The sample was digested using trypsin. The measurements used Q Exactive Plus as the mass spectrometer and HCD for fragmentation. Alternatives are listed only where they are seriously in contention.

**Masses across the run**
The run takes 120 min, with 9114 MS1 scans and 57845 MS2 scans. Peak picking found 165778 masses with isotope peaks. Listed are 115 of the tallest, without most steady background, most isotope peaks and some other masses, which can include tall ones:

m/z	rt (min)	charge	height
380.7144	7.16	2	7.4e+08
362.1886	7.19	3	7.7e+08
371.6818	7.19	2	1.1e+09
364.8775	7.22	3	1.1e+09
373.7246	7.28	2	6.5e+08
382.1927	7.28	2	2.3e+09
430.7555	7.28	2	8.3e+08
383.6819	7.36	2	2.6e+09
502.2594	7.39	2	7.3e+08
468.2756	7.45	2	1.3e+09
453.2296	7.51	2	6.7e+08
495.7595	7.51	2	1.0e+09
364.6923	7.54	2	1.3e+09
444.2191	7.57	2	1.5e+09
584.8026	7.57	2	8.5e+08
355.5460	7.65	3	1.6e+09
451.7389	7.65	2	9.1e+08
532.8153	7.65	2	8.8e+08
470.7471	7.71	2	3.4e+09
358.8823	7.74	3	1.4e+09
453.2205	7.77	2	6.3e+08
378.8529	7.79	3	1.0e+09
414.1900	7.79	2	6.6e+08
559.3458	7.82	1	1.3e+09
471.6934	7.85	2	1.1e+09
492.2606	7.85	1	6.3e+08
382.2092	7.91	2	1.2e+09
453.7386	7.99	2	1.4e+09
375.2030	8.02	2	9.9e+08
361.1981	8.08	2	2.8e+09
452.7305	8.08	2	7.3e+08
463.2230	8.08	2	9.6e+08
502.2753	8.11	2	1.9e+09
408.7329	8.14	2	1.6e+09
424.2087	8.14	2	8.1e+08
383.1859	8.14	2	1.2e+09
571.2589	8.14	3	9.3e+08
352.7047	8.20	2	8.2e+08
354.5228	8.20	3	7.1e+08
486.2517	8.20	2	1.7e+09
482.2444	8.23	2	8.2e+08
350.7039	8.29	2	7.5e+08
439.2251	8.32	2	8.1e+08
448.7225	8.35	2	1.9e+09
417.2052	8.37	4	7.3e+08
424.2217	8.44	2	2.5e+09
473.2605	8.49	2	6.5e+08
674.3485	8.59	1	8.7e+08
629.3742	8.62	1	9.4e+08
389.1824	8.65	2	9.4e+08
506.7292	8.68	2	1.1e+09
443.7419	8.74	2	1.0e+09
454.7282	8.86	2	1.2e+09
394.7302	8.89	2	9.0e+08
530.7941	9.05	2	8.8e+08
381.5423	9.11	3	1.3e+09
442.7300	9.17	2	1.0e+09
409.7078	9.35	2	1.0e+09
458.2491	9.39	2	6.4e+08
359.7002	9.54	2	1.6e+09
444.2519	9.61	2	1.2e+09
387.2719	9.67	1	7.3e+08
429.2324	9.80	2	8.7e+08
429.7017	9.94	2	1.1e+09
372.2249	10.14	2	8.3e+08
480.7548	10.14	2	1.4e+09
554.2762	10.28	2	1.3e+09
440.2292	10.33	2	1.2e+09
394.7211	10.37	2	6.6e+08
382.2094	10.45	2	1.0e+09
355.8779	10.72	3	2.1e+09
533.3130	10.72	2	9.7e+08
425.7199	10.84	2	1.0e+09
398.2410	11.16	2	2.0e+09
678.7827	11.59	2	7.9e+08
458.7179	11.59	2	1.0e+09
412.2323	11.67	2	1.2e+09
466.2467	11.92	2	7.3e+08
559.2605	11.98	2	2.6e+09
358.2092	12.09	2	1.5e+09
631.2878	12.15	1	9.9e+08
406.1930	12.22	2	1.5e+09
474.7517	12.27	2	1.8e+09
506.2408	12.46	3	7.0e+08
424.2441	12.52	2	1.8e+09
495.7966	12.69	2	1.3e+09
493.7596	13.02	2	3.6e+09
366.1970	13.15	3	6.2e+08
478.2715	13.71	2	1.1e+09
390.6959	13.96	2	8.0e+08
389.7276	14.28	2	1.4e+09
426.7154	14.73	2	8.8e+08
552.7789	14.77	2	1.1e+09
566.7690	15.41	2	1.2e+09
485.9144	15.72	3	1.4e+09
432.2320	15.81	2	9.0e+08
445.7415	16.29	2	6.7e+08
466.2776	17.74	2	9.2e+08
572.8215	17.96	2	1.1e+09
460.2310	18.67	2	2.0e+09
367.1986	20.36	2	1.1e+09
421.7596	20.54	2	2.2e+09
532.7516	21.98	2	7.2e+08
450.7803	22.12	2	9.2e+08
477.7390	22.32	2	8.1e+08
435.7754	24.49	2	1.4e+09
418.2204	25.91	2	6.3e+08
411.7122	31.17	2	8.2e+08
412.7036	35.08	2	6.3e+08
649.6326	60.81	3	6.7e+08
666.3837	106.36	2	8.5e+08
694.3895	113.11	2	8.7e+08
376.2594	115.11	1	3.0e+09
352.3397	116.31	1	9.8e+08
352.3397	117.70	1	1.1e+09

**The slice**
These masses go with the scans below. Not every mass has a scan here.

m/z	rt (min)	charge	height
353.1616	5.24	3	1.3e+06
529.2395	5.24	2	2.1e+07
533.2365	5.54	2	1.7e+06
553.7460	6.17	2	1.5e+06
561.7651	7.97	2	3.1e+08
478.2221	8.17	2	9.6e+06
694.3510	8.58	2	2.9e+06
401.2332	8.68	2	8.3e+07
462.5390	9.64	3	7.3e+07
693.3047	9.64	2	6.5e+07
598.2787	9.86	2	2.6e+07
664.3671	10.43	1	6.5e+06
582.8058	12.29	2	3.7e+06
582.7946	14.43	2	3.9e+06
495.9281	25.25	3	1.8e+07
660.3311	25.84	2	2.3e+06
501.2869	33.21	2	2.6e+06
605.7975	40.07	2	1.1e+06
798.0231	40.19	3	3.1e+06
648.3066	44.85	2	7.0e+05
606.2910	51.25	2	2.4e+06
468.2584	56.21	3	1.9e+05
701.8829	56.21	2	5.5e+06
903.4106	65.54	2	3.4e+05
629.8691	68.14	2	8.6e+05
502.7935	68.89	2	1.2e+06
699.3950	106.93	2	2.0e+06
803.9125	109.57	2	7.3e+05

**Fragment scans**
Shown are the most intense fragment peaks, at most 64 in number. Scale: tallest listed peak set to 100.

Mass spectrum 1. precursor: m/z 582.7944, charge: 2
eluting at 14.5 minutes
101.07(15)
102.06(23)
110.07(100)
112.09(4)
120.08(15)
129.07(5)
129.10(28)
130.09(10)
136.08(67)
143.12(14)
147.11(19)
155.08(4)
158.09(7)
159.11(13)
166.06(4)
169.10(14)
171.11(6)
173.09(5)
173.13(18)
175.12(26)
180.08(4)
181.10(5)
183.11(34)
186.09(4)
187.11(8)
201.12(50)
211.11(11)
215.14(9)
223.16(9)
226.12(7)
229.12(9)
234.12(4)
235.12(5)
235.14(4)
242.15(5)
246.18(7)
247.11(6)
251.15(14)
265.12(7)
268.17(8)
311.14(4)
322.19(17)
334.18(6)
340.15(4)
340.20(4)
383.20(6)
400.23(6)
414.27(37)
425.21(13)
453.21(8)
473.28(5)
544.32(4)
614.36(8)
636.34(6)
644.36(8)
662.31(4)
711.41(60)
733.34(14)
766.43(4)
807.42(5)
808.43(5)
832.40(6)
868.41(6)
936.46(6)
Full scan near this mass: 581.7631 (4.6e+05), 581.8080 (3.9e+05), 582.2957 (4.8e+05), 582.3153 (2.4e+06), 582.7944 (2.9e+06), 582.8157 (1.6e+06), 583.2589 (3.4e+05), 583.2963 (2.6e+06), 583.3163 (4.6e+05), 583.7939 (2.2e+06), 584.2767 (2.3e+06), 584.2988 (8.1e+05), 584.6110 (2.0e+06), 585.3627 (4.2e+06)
Annotated peaks: 136.08 Y immonium; 201.12 a2; 414.27 y4; 129.10 y1-H2O; 102.06 a1; 147.11 y1; 211.11 b2-H2O; 130.09 y1-NH3; 229.12 b2; 268.17 int. PAV; 644.36 y6; 246.18 y2; 936.46 y8; 808.43 y7 isotope; 807.42 y7; 340.15 b3-H2O
Interpretation: EVEYTEPAVK
Estimated confidence: 99%

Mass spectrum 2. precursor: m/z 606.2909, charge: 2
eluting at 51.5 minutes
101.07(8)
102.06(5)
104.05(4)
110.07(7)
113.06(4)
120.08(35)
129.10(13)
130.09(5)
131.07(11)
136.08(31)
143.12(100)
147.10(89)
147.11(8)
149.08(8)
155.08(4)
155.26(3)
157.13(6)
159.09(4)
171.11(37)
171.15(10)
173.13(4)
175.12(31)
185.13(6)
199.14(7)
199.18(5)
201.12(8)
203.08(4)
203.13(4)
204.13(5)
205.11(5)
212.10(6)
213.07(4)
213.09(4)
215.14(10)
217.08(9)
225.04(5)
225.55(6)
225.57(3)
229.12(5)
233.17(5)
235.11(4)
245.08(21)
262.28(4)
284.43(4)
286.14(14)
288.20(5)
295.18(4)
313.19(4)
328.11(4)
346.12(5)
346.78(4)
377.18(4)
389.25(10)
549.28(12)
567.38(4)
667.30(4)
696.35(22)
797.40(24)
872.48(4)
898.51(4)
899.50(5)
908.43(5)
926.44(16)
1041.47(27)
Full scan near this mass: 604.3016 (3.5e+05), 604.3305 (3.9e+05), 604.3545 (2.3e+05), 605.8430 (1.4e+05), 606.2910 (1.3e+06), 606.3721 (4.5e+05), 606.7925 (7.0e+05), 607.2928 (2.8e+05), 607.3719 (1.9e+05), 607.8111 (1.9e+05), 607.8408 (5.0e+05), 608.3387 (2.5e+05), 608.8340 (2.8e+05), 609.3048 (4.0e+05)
Annotated peaks: 143.12 a2; 171.11 b2; 120.08 F immonium; 175.12 y1; 1041.47 y8; 797.40 y6; 696.35 y5; 245.08 int. DE; 926.44 y7; 286.14 b3; 549.28 y4; 389.25 y3; 215.14 int. TL; 217.08 int. DE-CO; 201.12 int. LD-CO; 102.06 E immonium; 908.43 y7-H2O; 346.12 int. DET; 288.20 y2; 229.12 int. LD; 328.11 int. DET-H2O
Interpretation: GLDETFC[+57.0215]TLR
Estimated confidence: 99%

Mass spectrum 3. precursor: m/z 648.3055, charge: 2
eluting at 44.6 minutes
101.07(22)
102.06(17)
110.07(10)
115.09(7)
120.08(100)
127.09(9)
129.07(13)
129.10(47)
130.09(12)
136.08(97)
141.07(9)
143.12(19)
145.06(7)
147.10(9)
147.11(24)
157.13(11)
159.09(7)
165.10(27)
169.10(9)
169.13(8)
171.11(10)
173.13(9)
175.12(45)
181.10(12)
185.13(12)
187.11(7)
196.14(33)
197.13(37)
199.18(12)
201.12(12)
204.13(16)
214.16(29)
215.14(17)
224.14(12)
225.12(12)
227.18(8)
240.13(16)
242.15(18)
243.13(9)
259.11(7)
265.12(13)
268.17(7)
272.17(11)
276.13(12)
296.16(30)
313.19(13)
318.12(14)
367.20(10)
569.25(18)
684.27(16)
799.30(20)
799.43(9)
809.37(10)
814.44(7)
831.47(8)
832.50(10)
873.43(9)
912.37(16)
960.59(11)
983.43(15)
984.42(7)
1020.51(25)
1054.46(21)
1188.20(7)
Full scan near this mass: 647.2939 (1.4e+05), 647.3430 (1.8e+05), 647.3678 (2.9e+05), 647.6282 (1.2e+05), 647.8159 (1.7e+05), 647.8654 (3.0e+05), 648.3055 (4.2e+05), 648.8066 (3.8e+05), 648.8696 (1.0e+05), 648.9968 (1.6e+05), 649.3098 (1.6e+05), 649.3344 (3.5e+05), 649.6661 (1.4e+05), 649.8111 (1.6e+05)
Annotated peaks: 120.08 F immonium; 175.12 y1; 296.16 b3-NH3; 214.16 a2; 101.07 a1; 1054.46 y9; 799.30 y6; 242.15 b2; 569.25 y4; 912.37 y7; 684.27 y5; 983.43 y8; 318.12 y2-NH3; 313.19 b3; 224.14 b2-H2O; 225.12 b2-NH3; 367.20 b4-NH3; 984.42 y8 isotope
Interpretation: QLAAIDDSFC[+57.0215]R
Estimated confidence: 99%

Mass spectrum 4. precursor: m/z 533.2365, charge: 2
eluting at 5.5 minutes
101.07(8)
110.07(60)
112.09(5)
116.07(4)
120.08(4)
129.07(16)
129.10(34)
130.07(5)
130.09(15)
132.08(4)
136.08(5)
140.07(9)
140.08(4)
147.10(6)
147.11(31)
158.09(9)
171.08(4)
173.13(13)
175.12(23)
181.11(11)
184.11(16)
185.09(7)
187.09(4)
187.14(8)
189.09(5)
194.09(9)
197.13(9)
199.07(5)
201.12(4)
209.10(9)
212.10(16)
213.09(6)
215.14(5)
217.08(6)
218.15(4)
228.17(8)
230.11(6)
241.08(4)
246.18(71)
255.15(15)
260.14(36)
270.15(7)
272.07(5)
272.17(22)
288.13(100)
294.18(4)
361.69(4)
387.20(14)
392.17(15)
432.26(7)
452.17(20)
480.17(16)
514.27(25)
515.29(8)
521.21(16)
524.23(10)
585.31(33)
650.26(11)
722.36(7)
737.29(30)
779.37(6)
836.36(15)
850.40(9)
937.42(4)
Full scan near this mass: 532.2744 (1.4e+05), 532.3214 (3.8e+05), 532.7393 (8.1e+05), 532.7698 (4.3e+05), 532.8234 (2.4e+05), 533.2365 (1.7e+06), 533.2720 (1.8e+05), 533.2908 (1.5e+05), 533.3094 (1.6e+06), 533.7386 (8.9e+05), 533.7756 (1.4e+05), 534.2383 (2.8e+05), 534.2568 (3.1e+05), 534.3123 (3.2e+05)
Annotated peaks: 737.29 y6; 175.12 y1; 212.10 b2-H2O; 521.21 y4; 836.36 y7; 392.17 y3; 650.26 y5; 524.23 p-H2O++; 158.09 y1-NH3; 101.07 a1; 213.09 b2-NH3; 230.11 b2; 112.09 R-NH3 immonium
Interpretation: QTVSEEGC[+57.0215]R
Estimated confidence: 99%

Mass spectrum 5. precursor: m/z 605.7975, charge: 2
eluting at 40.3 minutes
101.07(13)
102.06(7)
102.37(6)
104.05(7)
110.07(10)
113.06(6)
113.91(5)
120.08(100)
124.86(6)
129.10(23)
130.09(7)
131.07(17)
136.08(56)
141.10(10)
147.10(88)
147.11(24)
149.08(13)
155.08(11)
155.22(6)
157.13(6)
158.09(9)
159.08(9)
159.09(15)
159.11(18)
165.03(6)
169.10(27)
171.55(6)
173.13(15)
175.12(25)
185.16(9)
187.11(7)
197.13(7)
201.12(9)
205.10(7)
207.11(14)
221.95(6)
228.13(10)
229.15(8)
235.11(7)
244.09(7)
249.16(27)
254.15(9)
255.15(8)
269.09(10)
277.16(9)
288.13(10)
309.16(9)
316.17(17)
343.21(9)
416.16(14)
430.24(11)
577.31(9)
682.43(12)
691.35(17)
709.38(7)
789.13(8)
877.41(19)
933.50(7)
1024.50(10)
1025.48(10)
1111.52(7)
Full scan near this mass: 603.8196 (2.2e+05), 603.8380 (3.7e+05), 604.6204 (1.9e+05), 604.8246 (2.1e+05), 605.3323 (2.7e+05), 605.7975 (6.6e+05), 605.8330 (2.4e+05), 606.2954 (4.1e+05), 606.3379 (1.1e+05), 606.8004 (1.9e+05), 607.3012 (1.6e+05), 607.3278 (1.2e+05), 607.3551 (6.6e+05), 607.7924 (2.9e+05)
Annotated peaks: 120.08 F immonium; 169.10 b2-H2O; 175.12 y1; 877.41 y8; 159.11 a2; 316.17 b3-H2O; 691.35 y6; 430.24 y4; 1024.50 y9; 577.31 y5; 343.21 y3; 158.09 y1-NH3; 102.06 E immonium; 187.11 b2; 1111.52 y10
Interpretation: VSFGENFSPAR
Estimated confidence: 99%

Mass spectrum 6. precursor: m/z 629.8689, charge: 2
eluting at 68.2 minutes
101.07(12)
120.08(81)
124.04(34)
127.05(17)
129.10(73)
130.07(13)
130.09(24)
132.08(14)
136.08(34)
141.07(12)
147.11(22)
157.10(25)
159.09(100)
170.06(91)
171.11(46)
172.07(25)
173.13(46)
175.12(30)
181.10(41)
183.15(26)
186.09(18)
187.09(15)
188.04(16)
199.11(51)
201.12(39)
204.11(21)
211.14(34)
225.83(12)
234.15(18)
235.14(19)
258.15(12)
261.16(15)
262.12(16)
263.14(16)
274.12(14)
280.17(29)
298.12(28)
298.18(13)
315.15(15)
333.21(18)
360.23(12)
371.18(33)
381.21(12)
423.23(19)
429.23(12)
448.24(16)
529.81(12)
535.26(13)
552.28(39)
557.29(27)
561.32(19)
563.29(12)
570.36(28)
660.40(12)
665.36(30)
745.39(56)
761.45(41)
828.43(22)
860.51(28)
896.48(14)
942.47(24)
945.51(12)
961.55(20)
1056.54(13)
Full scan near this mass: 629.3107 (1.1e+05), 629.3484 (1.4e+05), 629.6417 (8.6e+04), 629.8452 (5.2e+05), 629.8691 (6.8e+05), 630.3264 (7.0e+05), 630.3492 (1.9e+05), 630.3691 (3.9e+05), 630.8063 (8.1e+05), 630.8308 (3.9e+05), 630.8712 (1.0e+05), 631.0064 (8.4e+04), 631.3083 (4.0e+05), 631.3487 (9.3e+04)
Annotated peaks: 129.10 y1-H2O; 173.13 a2; 761.45 y7; 201.12 b2; 280.17 b3-H2O; 860.51 y8; 130.09 y1-NH3; 147.11 y1; 961.55 y9; 561.32 y5; 333.21 y3; 234.15 y2; 448.24 y4; 298.18 b3; 529.81 y10++; 660.40 y6; 429.23 int. TVLD
Interpretation: LSPTVTVLDVSK
Estimated confidence: 99%
Probably co-isolated: GNFNYIEFTR (2+), giving 172.07 b2; 175.12 y1; 423.23 y3; 552.28 y4; 665.36 y5; 828.43 y6; 942.47 y7

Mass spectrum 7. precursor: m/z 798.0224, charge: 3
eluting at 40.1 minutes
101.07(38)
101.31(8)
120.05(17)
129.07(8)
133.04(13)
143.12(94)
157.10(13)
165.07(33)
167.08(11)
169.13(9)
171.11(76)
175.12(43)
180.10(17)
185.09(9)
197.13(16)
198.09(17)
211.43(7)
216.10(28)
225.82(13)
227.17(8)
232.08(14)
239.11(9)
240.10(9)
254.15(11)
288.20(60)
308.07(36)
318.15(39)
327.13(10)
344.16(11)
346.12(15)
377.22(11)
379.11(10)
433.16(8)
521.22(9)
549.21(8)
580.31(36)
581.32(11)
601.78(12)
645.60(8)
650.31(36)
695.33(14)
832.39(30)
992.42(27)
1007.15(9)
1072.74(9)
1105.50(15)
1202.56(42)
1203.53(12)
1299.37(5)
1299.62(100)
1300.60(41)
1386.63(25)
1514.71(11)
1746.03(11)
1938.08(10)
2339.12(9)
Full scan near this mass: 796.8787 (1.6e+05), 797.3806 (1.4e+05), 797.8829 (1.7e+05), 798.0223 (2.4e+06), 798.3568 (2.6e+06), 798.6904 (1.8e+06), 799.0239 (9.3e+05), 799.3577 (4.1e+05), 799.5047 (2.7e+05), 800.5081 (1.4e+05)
Annotated peaks: 1299.62 y10; 143.12 a2; 171.11 b2; 288.20 y2; 175.12 y1; 1202.56 y9; 1300.60 y10 isotope; 318.15 b3; 101.07 Q immonium; 580.31 y4; 650.31 y10++; 308.07 int. M[+15.9949]C[+57.0215]; 832.39 y6; 216.10 int. SQ; 992.42 y7; 1386.63 y11; 198.09 int. SQ-H2O; 346.12 int. C[+57.0215]AN; 1105.50 y8; 695.33 y5; 232.08 int. C[+57.0215]A; 157.10 int. SP-CO; 133.04 C(cam) immonium; 601.78 y9++; 344.16 int. SQQ; 254.15 b3-CH4SO; 1514.71 y12; 581.32 y4 isotope; 167.08 int. SP-H2O; 379.11 int. M[+15.9949]C[+57.0215]A; 185.09 int. SP; 521.22 a5; 549.21 b5
Interpretation: GLM[+15.9949]C[+57.0215]ANSQQSPPLC[+57.0215]HDYELR
Estimated confidence: 99%

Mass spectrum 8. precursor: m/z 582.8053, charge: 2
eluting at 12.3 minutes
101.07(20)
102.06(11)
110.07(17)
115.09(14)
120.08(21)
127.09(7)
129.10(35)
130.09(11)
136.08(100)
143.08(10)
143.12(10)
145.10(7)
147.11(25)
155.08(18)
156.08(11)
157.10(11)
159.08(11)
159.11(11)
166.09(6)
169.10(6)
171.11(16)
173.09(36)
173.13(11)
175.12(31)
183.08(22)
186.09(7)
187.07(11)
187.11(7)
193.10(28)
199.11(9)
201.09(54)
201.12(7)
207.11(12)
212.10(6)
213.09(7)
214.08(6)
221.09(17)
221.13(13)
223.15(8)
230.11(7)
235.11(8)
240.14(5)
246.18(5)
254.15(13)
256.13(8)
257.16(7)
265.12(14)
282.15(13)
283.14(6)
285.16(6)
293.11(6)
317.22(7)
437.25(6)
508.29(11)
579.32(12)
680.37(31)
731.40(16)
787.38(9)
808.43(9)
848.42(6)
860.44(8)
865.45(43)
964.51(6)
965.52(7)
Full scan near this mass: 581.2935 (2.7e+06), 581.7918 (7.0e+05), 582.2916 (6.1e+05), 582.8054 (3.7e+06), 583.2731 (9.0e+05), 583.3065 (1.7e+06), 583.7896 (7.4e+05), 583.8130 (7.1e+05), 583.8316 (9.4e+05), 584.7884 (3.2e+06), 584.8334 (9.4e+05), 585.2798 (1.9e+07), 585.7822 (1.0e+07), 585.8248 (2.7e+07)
Annotated peaks: 136.08 Y immonium; 201.09 b2; 865.45 y8; 173.09 a2; 129.10 int. VG-CO; 175.12 y1; 680.37 y6; 183.08 b2-H2O; 101.07 Q immonium; 171.11 int. AV; 115.09 int. AA-CO; 282.15 b3-H2O; 579.32 y5; 207.11 int. AY-CO; 508.29 y4; 102.06 a1; 157.10 int. VG; 143.08 int. AA; 143.12 int. AV-CO; 808.43 y7; 235.11 int. AY; 230.11 int. QT; 257.16 y2-NH3; 186.09 int. GQ; 965.52 y9 isotope; 964.51 y9; 437.25 y3; 212.10 int. QT-H2O; 285.16 int. VGQ; 848.42 y8-NH3; 283.14 b3-H2O isotope
Interpretation: EAVGQTAAYVR
Estimated confidence: 99%

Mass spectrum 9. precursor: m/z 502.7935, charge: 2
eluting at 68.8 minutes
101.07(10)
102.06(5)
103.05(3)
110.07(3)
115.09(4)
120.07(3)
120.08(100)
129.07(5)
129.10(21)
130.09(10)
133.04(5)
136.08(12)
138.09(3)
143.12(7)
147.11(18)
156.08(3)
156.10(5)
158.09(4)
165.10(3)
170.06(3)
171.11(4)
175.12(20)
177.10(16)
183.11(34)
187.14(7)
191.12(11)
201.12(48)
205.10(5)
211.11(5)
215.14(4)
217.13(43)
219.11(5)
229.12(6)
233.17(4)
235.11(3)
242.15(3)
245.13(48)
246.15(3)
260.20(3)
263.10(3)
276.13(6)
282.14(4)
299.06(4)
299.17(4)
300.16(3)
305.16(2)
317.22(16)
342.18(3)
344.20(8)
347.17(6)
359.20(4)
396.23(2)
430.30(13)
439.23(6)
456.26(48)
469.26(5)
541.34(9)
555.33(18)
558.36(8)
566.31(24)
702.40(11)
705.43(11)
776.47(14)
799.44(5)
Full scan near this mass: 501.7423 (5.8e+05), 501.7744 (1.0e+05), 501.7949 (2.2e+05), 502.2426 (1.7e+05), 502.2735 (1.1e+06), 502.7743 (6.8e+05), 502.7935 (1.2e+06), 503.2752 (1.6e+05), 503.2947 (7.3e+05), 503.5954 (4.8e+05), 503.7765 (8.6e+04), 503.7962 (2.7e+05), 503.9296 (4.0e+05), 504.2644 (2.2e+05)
Annotated peaks: 120.08 F immonium; 201.12 a2; 129.10 y1-H2O; 147.11 y1; 317.22 y3; 776.47 y7; 430.30 y4; 705.43 y6; 101.07 Q immonium; 130.09 y1-NH3; 541.34 y5-NH3; 558.36 y5; 347.17 int. AFQ; 229.12 b2; 102.06 a1; 211.11 b2-H2O; 282.14 b3-H2O; 299.17 int. QLG; 300.16 b3; 260.20 y2
Interpretation: EVAFQLGLK
Estimated confidence: 99%

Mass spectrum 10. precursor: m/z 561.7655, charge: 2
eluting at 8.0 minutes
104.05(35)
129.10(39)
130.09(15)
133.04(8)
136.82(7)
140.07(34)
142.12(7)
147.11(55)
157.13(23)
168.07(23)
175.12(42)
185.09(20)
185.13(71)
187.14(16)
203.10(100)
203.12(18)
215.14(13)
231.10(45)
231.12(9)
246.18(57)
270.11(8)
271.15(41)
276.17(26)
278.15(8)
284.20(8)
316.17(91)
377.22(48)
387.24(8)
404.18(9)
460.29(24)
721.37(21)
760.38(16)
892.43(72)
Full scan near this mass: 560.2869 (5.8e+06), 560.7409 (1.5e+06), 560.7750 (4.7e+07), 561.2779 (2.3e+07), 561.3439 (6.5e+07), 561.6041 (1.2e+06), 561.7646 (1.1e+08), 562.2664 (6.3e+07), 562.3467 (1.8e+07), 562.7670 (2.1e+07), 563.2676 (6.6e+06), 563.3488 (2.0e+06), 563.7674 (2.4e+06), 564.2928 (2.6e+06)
Annotated peaks: 203.10 a2; 892.43 y8; 231.10 b2; 175.12 y1; 276.17 y2; 460.29 y4; 721.37 y6; 133.04 C(cam) immonium; 270.11 b3-H2O
Interpretation: TEGNC[+57.0215]TALTR
Estimated confidence: 95%

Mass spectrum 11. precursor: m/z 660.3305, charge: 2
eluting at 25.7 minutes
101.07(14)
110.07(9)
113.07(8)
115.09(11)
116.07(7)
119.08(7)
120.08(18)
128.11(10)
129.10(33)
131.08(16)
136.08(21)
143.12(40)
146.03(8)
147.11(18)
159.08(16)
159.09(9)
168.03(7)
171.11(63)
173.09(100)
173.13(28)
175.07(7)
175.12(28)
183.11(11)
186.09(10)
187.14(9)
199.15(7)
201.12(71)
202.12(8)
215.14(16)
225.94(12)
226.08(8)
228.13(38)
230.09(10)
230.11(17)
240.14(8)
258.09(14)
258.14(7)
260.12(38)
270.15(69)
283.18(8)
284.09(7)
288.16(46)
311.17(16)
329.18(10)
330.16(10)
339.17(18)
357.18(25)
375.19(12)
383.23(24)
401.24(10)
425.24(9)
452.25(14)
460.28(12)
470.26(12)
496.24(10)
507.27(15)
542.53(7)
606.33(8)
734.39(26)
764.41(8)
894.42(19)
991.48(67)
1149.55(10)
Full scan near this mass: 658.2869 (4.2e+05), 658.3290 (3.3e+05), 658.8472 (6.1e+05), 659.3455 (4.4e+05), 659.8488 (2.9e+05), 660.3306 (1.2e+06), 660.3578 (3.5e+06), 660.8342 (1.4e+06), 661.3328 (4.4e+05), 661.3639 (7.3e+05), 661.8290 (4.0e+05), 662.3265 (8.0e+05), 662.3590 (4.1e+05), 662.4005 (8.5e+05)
Annotated peaks: 991.48 y9; 171.11 b2; 143.12 a2; 228.13 b3; 175.12 y1; 734.39 y7; 894.42 y8; 120.08 F immonium; 230.11 int. AGT; 311.17 b4-H2O; 507.27 y4; 101.07 Q immonium; 329.18 b4; 496.24 y9++; 1149.55 y11
Interpretation: VAGTPC[+57.0215]GAVFGQR
Estimated confidence: 99%

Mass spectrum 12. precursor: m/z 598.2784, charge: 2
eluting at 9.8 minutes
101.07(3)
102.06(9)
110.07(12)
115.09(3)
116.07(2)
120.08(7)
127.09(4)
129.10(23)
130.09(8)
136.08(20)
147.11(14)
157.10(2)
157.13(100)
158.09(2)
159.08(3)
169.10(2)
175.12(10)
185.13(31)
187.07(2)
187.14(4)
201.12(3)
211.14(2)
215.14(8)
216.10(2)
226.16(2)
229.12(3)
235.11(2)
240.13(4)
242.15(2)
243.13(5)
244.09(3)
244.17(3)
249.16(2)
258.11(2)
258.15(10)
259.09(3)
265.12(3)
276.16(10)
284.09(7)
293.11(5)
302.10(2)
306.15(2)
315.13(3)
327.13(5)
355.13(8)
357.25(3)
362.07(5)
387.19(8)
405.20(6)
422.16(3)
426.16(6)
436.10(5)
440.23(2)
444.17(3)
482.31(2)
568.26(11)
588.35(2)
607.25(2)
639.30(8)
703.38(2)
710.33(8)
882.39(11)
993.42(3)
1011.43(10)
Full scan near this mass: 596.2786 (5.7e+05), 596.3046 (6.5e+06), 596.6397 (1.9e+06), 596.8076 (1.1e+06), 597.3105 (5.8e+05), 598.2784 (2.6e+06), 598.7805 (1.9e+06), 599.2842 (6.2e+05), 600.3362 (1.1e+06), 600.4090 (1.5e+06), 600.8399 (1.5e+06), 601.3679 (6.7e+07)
Annotated peaks: 157.13 a2; 185.13 b2; 129.10 y1-H2O; 136.08 Y immonium; 147.11 y1; 568.26 y4; 882.39 y8; 276.16 y2; 1011.43 y9; 258.15 y2-H2O; 102.06 E immonium; 710.33 y6; 215.14 int. LE-CO; 639.30 y5; 387.19 y3-H2O; 130.09 y1-NH3; 284.09 int. EGD-H2O; 405.20 y3; 293.11 int. YE; 243.13 int. LE; 244.09 int. GDA; 993.42 y9-H2O; 422.16 int. YEE; 315.13 int. GDAA; 159.08 int. EG-CO; 259.09 int. EE; 265.12 int. YE-CO; 302.10 int. EGD; 187.07 int. EG; 258.11 int. DAA; 235.11 int. AY; 306.15 int. AAY
Interpretation: ALEGDAAYEEK
Estimated confidence: 99%

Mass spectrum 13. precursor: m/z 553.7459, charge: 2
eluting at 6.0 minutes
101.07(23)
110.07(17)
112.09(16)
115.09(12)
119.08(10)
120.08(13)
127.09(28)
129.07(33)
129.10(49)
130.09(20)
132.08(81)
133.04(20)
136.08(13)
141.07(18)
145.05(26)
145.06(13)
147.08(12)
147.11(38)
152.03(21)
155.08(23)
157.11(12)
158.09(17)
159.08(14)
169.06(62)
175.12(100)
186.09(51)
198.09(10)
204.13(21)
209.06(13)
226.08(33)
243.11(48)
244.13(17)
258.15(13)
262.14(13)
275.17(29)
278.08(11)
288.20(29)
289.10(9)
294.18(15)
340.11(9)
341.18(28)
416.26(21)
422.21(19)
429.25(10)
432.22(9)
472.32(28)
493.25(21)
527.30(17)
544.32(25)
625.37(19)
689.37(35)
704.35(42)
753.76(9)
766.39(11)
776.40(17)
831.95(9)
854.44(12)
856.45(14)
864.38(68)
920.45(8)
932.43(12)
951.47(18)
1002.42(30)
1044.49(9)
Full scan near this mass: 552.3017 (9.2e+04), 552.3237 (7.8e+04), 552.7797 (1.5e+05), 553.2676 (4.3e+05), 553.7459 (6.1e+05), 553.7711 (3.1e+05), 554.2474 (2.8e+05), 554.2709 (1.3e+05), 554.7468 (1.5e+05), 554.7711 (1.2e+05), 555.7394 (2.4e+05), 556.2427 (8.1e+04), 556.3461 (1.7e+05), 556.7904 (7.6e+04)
Annotated peaks: 175.12 y1; 864.38 y6; 243.11 b2; 704.35 y5; 226.08 b2-NH3; 288.20 y2; 544.32 y4; 101.07 Q immonium; 416.26 y3; 133.04 C(cam) immonium; 158.09 y1-NH3; 527.30 y4-NH3; 112.09 R-NH3 immonium; 157.11 y1-H2O
Interpretation: NQC[+57.0215]C[+57.0215]QQLR
Estimated confidence: 99%

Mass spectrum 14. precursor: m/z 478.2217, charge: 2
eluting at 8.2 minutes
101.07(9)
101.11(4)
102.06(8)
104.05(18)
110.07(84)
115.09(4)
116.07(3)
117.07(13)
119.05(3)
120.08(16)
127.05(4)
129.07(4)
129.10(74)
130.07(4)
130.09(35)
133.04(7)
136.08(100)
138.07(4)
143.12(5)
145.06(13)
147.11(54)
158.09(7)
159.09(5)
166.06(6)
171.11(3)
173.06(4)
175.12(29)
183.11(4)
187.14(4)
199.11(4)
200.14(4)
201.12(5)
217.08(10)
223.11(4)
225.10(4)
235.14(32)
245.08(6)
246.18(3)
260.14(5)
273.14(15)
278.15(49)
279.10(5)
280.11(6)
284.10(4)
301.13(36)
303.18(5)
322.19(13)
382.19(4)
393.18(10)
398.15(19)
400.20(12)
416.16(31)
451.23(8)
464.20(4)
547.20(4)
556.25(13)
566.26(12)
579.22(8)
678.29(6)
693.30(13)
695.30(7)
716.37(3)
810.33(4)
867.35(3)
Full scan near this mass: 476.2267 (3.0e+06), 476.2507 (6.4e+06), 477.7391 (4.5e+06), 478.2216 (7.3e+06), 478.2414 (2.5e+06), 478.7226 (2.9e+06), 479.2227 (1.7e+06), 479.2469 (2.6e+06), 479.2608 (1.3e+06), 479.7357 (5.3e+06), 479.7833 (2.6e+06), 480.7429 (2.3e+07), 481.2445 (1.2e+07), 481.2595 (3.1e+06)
Annotated peaks: 136.08 Y immonium; 110.07 H immonium; 129.10 y1-H2O; 147.11 y1; 278.15 y2; 301.13 int. YH; 130.09 y1-NH3; 235.14 a2; 416.16 int. HYD; 104.05 M immonium; 273.14 int. YH-CO; 556.25 y4; 693.30 y5; 400.20 b3; 393.18 y3; 579.22 int. YHYD; 678.29 b5; 279.10 int. YD; 260.14 y2-H2O; 101.11 K immonium; 547.20 int. HYDM; 464.20 int. YHY; 382.19 b3-H2O
Interpretation: VYHYDMK
Estimated confidence: 99%

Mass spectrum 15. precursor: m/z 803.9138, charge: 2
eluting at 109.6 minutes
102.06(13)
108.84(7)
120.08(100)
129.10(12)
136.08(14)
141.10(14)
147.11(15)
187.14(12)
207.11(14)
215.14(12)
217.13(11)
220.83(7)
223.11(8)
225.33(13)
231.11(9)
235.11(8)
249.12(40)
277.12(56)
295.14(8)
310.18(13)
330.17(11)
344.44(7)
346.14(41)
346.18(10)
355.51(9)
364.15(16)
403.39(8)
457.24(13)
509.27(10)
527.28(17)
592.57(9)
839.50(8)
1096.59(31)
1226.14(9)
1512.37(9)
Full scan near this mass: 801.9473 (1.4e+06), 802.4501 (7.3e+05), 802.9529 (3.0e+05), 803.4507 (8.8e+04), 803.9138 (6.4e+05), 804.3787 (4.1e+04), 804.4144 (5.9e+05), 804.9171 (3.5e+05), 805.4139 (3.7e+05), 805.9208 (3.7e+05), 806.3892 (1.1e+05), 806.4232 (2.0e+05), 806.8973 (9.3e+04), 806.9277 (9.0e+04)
Annotated peaks: 120.08 F immonium; 277.12 b2; 346.14 b3-H2O; 249.12 a2; 1096.59 y10; 527.28 int. PAGSTL; 364.15 b3; 147.11 y1; 136.08 Y immonium; 207.11 int. SF-CO; 457.24 y3; 310.18 y2; 102.06 E immonium; 129.10 y1-H2O; 187.14 int. TL-CO; 215.14 int. TL; 235.11 int. SF
Interpretation: FESFPAGSTLIFYK
Estimated confidence: 90%

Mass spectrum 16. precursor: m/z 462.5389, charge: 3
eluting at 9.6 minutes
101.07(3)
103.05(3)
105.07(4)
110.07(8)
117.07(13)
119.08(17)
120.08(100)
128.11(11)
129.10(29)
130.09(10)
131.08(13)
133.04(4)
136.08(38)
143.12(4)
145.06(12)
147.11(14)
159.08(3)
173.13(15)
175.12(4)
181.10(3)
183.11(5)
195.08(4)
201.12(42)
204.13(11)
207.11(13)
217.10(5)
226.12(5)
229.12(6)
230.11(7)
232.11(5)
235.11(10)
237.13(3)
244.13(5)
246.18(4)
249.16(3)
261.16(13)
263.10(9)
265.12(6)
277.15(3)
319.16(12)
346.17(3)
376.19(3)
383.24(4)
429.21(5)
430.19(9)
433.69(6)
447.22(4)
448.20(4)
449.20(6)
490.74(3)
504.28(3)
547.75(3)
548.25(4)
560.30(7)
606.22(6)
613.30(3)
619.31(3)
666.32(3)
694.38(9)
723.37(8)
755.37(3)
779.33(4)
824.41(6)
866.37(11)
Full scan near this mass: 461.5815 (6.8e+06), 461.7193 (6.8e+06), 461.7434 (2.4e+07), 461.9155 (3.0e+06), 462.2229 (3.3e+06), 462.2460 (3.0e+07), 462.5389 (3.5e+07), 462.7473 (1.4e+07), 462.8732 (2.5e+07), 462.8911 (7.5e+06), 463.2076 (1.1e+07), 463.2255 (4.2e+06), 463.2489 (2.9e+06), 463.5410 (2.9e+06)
Annotated peaks: 120.08 F immonium; 129.10 y1-H2O; 147.11 y1; 261.16 y2; 131.08 y2++; 117.07 a2; 145.06 b2; 866.37 y7; 130.09 y1-NH3; 433.69 y7++; 244.13 y2-NH3; 779.33 y6; 133.04 C(cam) immonium; 376.19 y3; 619.31 y5; 504.28 y4; 547.75 y9++
Interpretation: GSFDISC[+57.0215]DKDNK
Estimated confidence: 99%

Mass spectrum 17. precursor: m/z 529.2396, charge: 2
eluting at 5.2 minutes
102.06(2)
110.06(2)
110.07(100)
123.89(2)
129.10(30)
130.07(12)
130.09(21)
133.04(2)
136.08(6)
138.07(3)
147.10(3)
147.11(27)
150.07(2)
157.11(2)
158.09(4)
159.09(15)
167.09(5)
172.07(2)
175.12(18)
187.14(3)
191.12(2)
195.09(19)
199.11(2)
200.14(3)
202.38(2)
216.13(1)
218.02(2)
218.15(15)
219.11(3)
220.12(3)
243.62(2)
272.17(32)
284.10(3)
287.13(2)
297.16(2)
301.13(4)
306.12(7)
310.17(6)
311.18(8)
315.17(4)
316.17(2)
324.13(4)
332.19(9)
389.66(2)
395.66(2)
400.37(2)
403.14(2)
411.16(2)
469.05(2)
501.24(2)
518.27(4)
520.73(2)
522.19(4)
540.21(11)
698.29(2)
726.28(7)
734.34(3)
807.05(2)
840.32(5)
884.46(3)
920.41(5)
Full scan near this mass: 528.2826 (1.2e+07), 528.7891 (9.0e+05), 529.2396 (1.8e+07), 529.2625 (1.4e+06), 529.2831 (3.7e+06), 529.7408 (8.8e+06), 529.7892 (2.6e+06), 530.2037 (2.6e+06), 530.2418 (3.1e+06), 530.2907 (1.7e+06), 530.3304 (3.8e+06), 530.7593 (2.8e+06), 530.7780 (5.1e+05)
Annotated peaks: 110.07 H immonium; 195.09 b2; 159.09 W immonium; 218.15 y2; 540.21 b5; 332.19 y3; 306.12 b3-H2O; 726.28 b6; 840.32 b7; 920.41 y8; 167.09 a2; 301.13 int. WN; 315.17 y3-NH3; 518.27 y4; 522.19 b5-H2O; 324.13 b3; 200.14 y2-H2O; 734.34 y6; 698.29 a6; 520.73 p-NH3++; 411.16 b4; 316.17 y3-NH3 isotope; 501.24 y4-NH3; 102.06 E immonium; 403.14 int. GESE
Interpretation: HGESEWNKA
Estimated confidence: 99%

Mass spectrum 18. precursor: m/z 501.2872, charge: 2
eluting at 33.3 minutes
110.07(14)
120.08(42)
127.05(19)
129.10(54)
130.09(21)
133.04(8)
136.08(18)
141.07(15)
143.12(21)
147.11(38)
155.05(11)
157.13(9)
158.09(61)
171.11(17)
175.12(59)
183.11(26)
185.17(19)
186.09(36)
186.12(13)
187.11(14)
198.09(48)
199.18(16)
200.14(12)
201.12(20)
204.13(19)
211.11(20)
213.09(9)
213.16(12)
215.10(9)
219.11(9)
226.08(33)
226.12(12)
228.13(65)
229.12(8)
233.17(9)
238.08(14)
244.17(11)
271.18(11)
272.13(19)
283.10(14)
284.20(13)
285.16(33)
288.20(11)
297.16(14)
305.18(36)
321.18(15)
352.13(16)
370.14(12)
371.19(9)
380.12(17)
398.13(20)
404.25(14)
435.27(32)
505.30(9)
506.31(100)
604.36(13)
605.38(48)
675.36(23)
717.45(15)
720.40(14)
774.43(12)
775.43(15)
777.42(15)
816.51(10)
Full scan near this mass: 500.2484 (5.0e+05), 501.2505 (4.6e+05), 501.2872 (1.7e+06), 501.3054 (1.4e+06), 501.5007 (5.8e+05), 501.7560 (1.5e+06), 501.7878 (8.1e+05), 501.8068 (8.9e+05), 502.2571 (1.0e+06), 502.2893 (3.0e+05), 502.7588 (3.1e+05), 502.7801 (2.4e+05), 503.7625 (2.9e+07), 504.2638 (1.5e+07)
Annotated peaks: 228.13 b2; 129.10 y1-H2O; 147.11 y1; 305.18 y3; 675.36 y7; 130.09 y1-NH3; 211.11 b2-NH3; 204.13 y2; 404.25 y4; 187.11 y2-NH3; 186.12 y2-H2O; 200.14 a2; 774.43 y8
Interpretation: LNVGDVVTGK
Estimated confidence: 99%

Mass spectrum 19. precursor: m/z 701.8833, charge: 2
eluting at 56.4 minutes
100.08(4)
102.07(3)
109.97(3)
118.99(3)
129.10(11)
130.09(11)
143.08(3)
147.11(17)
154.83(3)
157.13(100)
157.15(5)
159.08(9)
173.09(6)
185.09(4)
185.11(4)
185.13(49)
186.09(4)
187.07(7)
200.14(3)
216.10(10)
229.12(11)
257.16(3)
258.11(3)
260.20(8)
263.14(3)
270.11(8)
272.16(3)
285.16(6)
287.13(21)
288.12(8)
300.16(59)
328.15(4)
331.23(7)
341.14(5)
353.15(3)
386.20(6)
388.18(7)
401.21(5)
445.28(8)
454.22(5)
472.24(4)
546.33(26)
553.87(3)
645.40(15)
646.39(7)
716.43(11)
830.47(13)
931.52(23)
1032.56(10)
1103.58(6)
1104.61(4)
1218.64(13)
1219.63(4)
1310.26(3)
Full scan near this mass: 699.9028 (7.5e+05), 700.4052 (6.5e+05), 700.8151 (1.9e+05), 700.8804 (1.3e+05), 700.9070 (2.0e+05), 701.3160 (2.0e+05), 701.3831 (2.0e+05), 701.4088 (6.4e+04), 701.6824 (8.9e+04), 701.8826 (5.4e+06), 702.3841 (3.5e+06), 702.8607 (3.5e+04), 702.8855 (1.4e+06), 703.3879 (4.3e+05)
Annotated peaks: 157.13 a2; 300.16 b3; 185.13 b2; 546.33 y5; 931.52 y9; 287.13 int. TNA; 147.11 y1; 645.40 y6; 1218.64 y12; 830.47 y8; 716.43 y7; 129.10 y1-H2O; 130.09 y1-NH3; 229.12 int. LD; 216.10 int. TN; 1032.56 y10; 159.08 int. DA-CO; 288.12 int. DAT; 270.11 int. DAT-H2O; 445.28 y4; 260.20 y2; 187.07 int. DA; 331.23 y3; 646.39 y6 isotope; 388.18 int. ATTN; 386.20 int. TNAV; 285.16 int. NAV; 173.09 int. AT; 454.22 b5-H2O; 401.21 int. LDAT; 1219.63 y12 isotope; 472.24 b5; 186.09 int. NA; 272.16 a3
Interpretation: ALDATTNAVTNALK
Estimated confidence: 99%

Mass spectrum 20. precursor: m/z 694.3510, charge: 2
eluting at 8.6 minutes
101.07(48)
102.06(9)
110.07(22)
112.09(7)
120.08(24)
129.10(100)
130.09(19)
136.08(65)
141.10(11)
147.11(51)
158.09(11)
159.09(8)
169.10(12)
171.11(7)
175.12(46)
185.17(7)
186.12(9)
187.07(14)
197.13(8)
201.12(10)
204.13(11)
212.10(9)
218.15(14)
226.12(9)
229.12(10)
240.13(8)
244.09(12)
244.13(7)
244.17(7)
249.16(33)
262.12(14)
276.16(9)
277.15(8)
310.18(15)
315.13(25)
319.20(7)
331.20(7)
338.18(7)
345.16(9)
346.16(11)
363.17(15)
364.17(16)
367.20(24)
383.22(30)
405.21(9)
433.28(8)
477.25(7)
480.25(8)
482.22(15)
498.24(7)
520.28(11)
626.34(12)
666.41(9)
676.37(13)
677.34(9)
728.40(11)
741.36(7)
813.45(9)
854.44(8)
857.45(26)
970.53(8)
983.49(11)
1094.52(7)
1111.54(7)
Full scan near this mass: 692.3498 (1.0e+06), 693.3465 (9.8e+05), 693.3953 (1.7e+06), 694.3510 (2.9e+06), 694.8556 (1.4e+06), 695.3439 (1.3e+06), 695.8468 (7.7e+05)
Annotated peaks: 136.08 Y immonium; 101.07 Q immonium; 175.12 y1; 249.16 a2; 383.22 y3; 110.07 H immonium; 626.34 y5; 983.49 y8; 158.09 y1-NH3; 102.06 E immonium; 405.21 b3; 854.44 y7; 277.15 b2; 112.09 R-NH3 immonium; 1111.54 y9; 498.24 y4; 1094.52 y9-NH3; 741.36 y6
Interpretation: YLQELDKDHAR
Estimated confidence: 99%

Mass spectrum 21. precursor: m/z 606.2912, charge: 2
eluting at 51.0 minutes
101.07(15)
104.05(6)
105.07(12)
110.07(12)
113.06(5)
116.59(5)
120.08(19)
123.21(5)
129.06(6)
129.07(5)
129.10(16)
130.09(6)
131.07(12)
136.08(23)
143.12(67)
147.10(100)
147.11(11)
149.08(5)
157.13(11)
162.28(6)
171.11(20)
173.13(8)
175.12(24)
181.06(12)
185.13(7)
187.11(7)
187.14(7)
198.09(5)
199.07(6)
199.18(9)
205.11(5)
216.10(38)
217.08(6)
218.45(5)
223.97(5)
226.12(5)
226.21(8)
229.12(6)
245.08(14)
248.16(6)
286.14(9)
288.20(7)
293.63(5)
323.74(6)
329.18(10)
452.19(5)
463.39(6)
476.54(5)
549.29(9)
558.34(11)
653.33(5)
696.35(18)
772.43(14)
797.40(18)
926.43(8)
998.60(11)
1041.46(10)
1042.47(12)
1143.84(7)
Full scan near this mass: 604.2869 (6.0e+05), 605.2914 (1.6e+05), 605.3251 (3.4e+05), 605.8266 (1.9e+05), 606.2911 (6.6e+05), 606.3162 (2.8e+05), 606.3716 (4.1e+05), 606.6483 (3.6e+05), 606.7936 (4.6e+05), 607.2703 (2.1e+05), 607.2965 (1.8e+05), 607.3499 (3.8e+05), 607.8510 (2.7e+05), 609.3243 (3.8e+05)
The same precursor as scan 2. The peaks in common include that scan's b3, y1, y2, y4, y5, y6, y7 and y8.
Annotated peaks: 143.12 a2; 175.12 y1; 171.11 b2; 120.08 F immonium; 797.40 y6; 696.35 y5; 1042.47 y8 isotope; 1041.46 y8; 286.14 b3; 549.29 y4; 926.43 y7; 288.20 y2
Interpretation: GLDETFC[+57.0215]TLR
Estimated confidence: 99%

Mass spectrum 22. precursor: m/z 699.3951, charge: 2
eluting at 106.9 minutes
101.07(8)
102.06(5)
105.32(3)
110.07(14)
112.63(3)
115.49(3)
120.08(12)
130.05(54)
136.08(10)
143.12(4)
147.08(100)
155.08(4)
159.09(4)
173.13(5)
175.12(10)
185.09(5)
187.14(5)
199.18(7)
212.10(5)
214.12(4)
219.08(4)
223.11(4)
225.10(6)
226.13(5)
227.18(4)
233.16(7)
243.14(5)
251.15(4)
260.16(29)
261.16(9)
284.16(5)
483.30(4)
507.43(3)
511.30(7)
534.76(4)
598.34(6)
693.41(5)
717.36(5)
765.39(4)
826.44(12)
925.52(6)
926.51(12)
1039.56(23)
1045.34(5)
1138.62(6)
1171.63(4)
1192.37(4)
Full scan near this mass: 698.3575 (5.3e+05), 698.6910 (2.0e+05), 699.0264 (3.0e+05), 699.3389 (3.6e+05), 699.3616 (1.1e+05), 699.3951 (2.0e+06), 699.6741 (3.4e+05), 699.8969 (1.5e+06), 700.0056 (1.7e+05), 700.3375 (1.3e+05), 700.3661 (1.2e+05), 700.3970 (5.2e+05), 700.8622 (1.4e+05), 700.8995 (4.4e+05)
Annotated peaks: 147.08 y1; 130.05 y1-NH3; 260.16 y2; 1039.56 b9; 110.07 H immonium; 120.08 F immonium; 826.44 b7; 261.16 b2; 101.07 Q immonium; 511.30 b4; 233.16 a2; 598.34 b5; 1138.62 b10; 925.52 b8; 225.10 int. HS; 693.41 b6-H2O; 243.14 y2-NH3; 214.12 int. VN; 251.15 int. IH; 483.30 a4
Interpretation: IFIHSLDVNVIQ
Estimated confidence: 99%

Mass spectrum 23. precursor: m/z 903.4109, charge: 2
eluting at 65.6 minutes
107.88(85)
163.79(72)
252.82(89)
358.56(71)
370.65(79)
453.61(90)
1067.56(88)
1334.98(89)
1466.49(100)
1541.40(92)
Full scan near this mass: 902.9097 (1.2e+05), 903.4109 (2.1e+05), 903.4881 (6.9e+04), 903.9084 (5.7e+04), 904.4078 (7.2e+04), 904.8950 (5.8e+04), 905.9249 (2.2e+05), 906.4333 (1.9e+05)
Annotated peaks: 1067.56 y10
Interpretation: EDIM[+15.9949]SM[+15.9949]VSLMGAQFSK
Estimated confidence: 55%

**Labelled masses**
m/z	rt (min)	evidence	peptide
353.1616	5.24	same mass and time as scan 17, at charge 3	HGESEWNKA
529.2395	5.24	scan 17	HGESEWNKA
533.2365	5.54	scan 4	QTVSEEGC[+57.0215]R
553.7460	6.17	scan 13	NQC[+57.0215]C[+57.0215]QQLR
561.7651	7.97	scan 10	TEGNC[+57.0215]TALTR
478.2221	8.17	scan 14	VYHYDMK
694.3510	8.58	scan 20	YLQELDKDHAR
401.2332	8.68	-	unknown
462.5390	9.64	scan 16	GSFDISC[+57.0215]DKDNK
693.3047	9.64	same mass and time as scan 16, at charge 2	GSFDISC[+57.0215]DKDNK
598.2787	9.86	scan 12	ALEGDAAYEEK
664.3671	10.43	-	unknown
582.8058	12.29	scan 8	EAVGQTAAYVR
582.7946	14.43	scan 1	EVEYTEPAVK
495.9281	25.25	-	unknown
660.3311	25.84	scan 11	VAGTPC[+57.0215]GAVFGQR
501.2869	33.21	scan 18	LNVGDVVTGK
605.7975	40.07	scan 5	VSFGENFSPAR
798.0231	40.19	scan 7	GLM[+15.9949]C[+57.0215]ANSQQSPPLC[+57.0215]HDYELR
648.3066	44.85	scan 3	QLAAIDDSFC[+57.0215]R
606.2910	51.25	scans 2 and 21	GLDETFC[+57.0215]TLR
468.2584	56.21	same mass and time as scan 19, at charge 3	ALDATTNAVTNALK
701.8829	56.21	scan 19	ALDATTNAVTNALK
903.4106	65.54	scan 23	EDIM[+15.9949]SM[+15.9949]VSLMGAQFSK (uncertain)
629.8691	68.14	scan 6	LSPTVTVLDVSK
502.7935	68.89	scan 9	EVAFQLGLK
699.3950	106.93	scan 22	IFIHSLDVNVIQ
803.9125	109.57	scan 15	FESFPAGSTLIFYK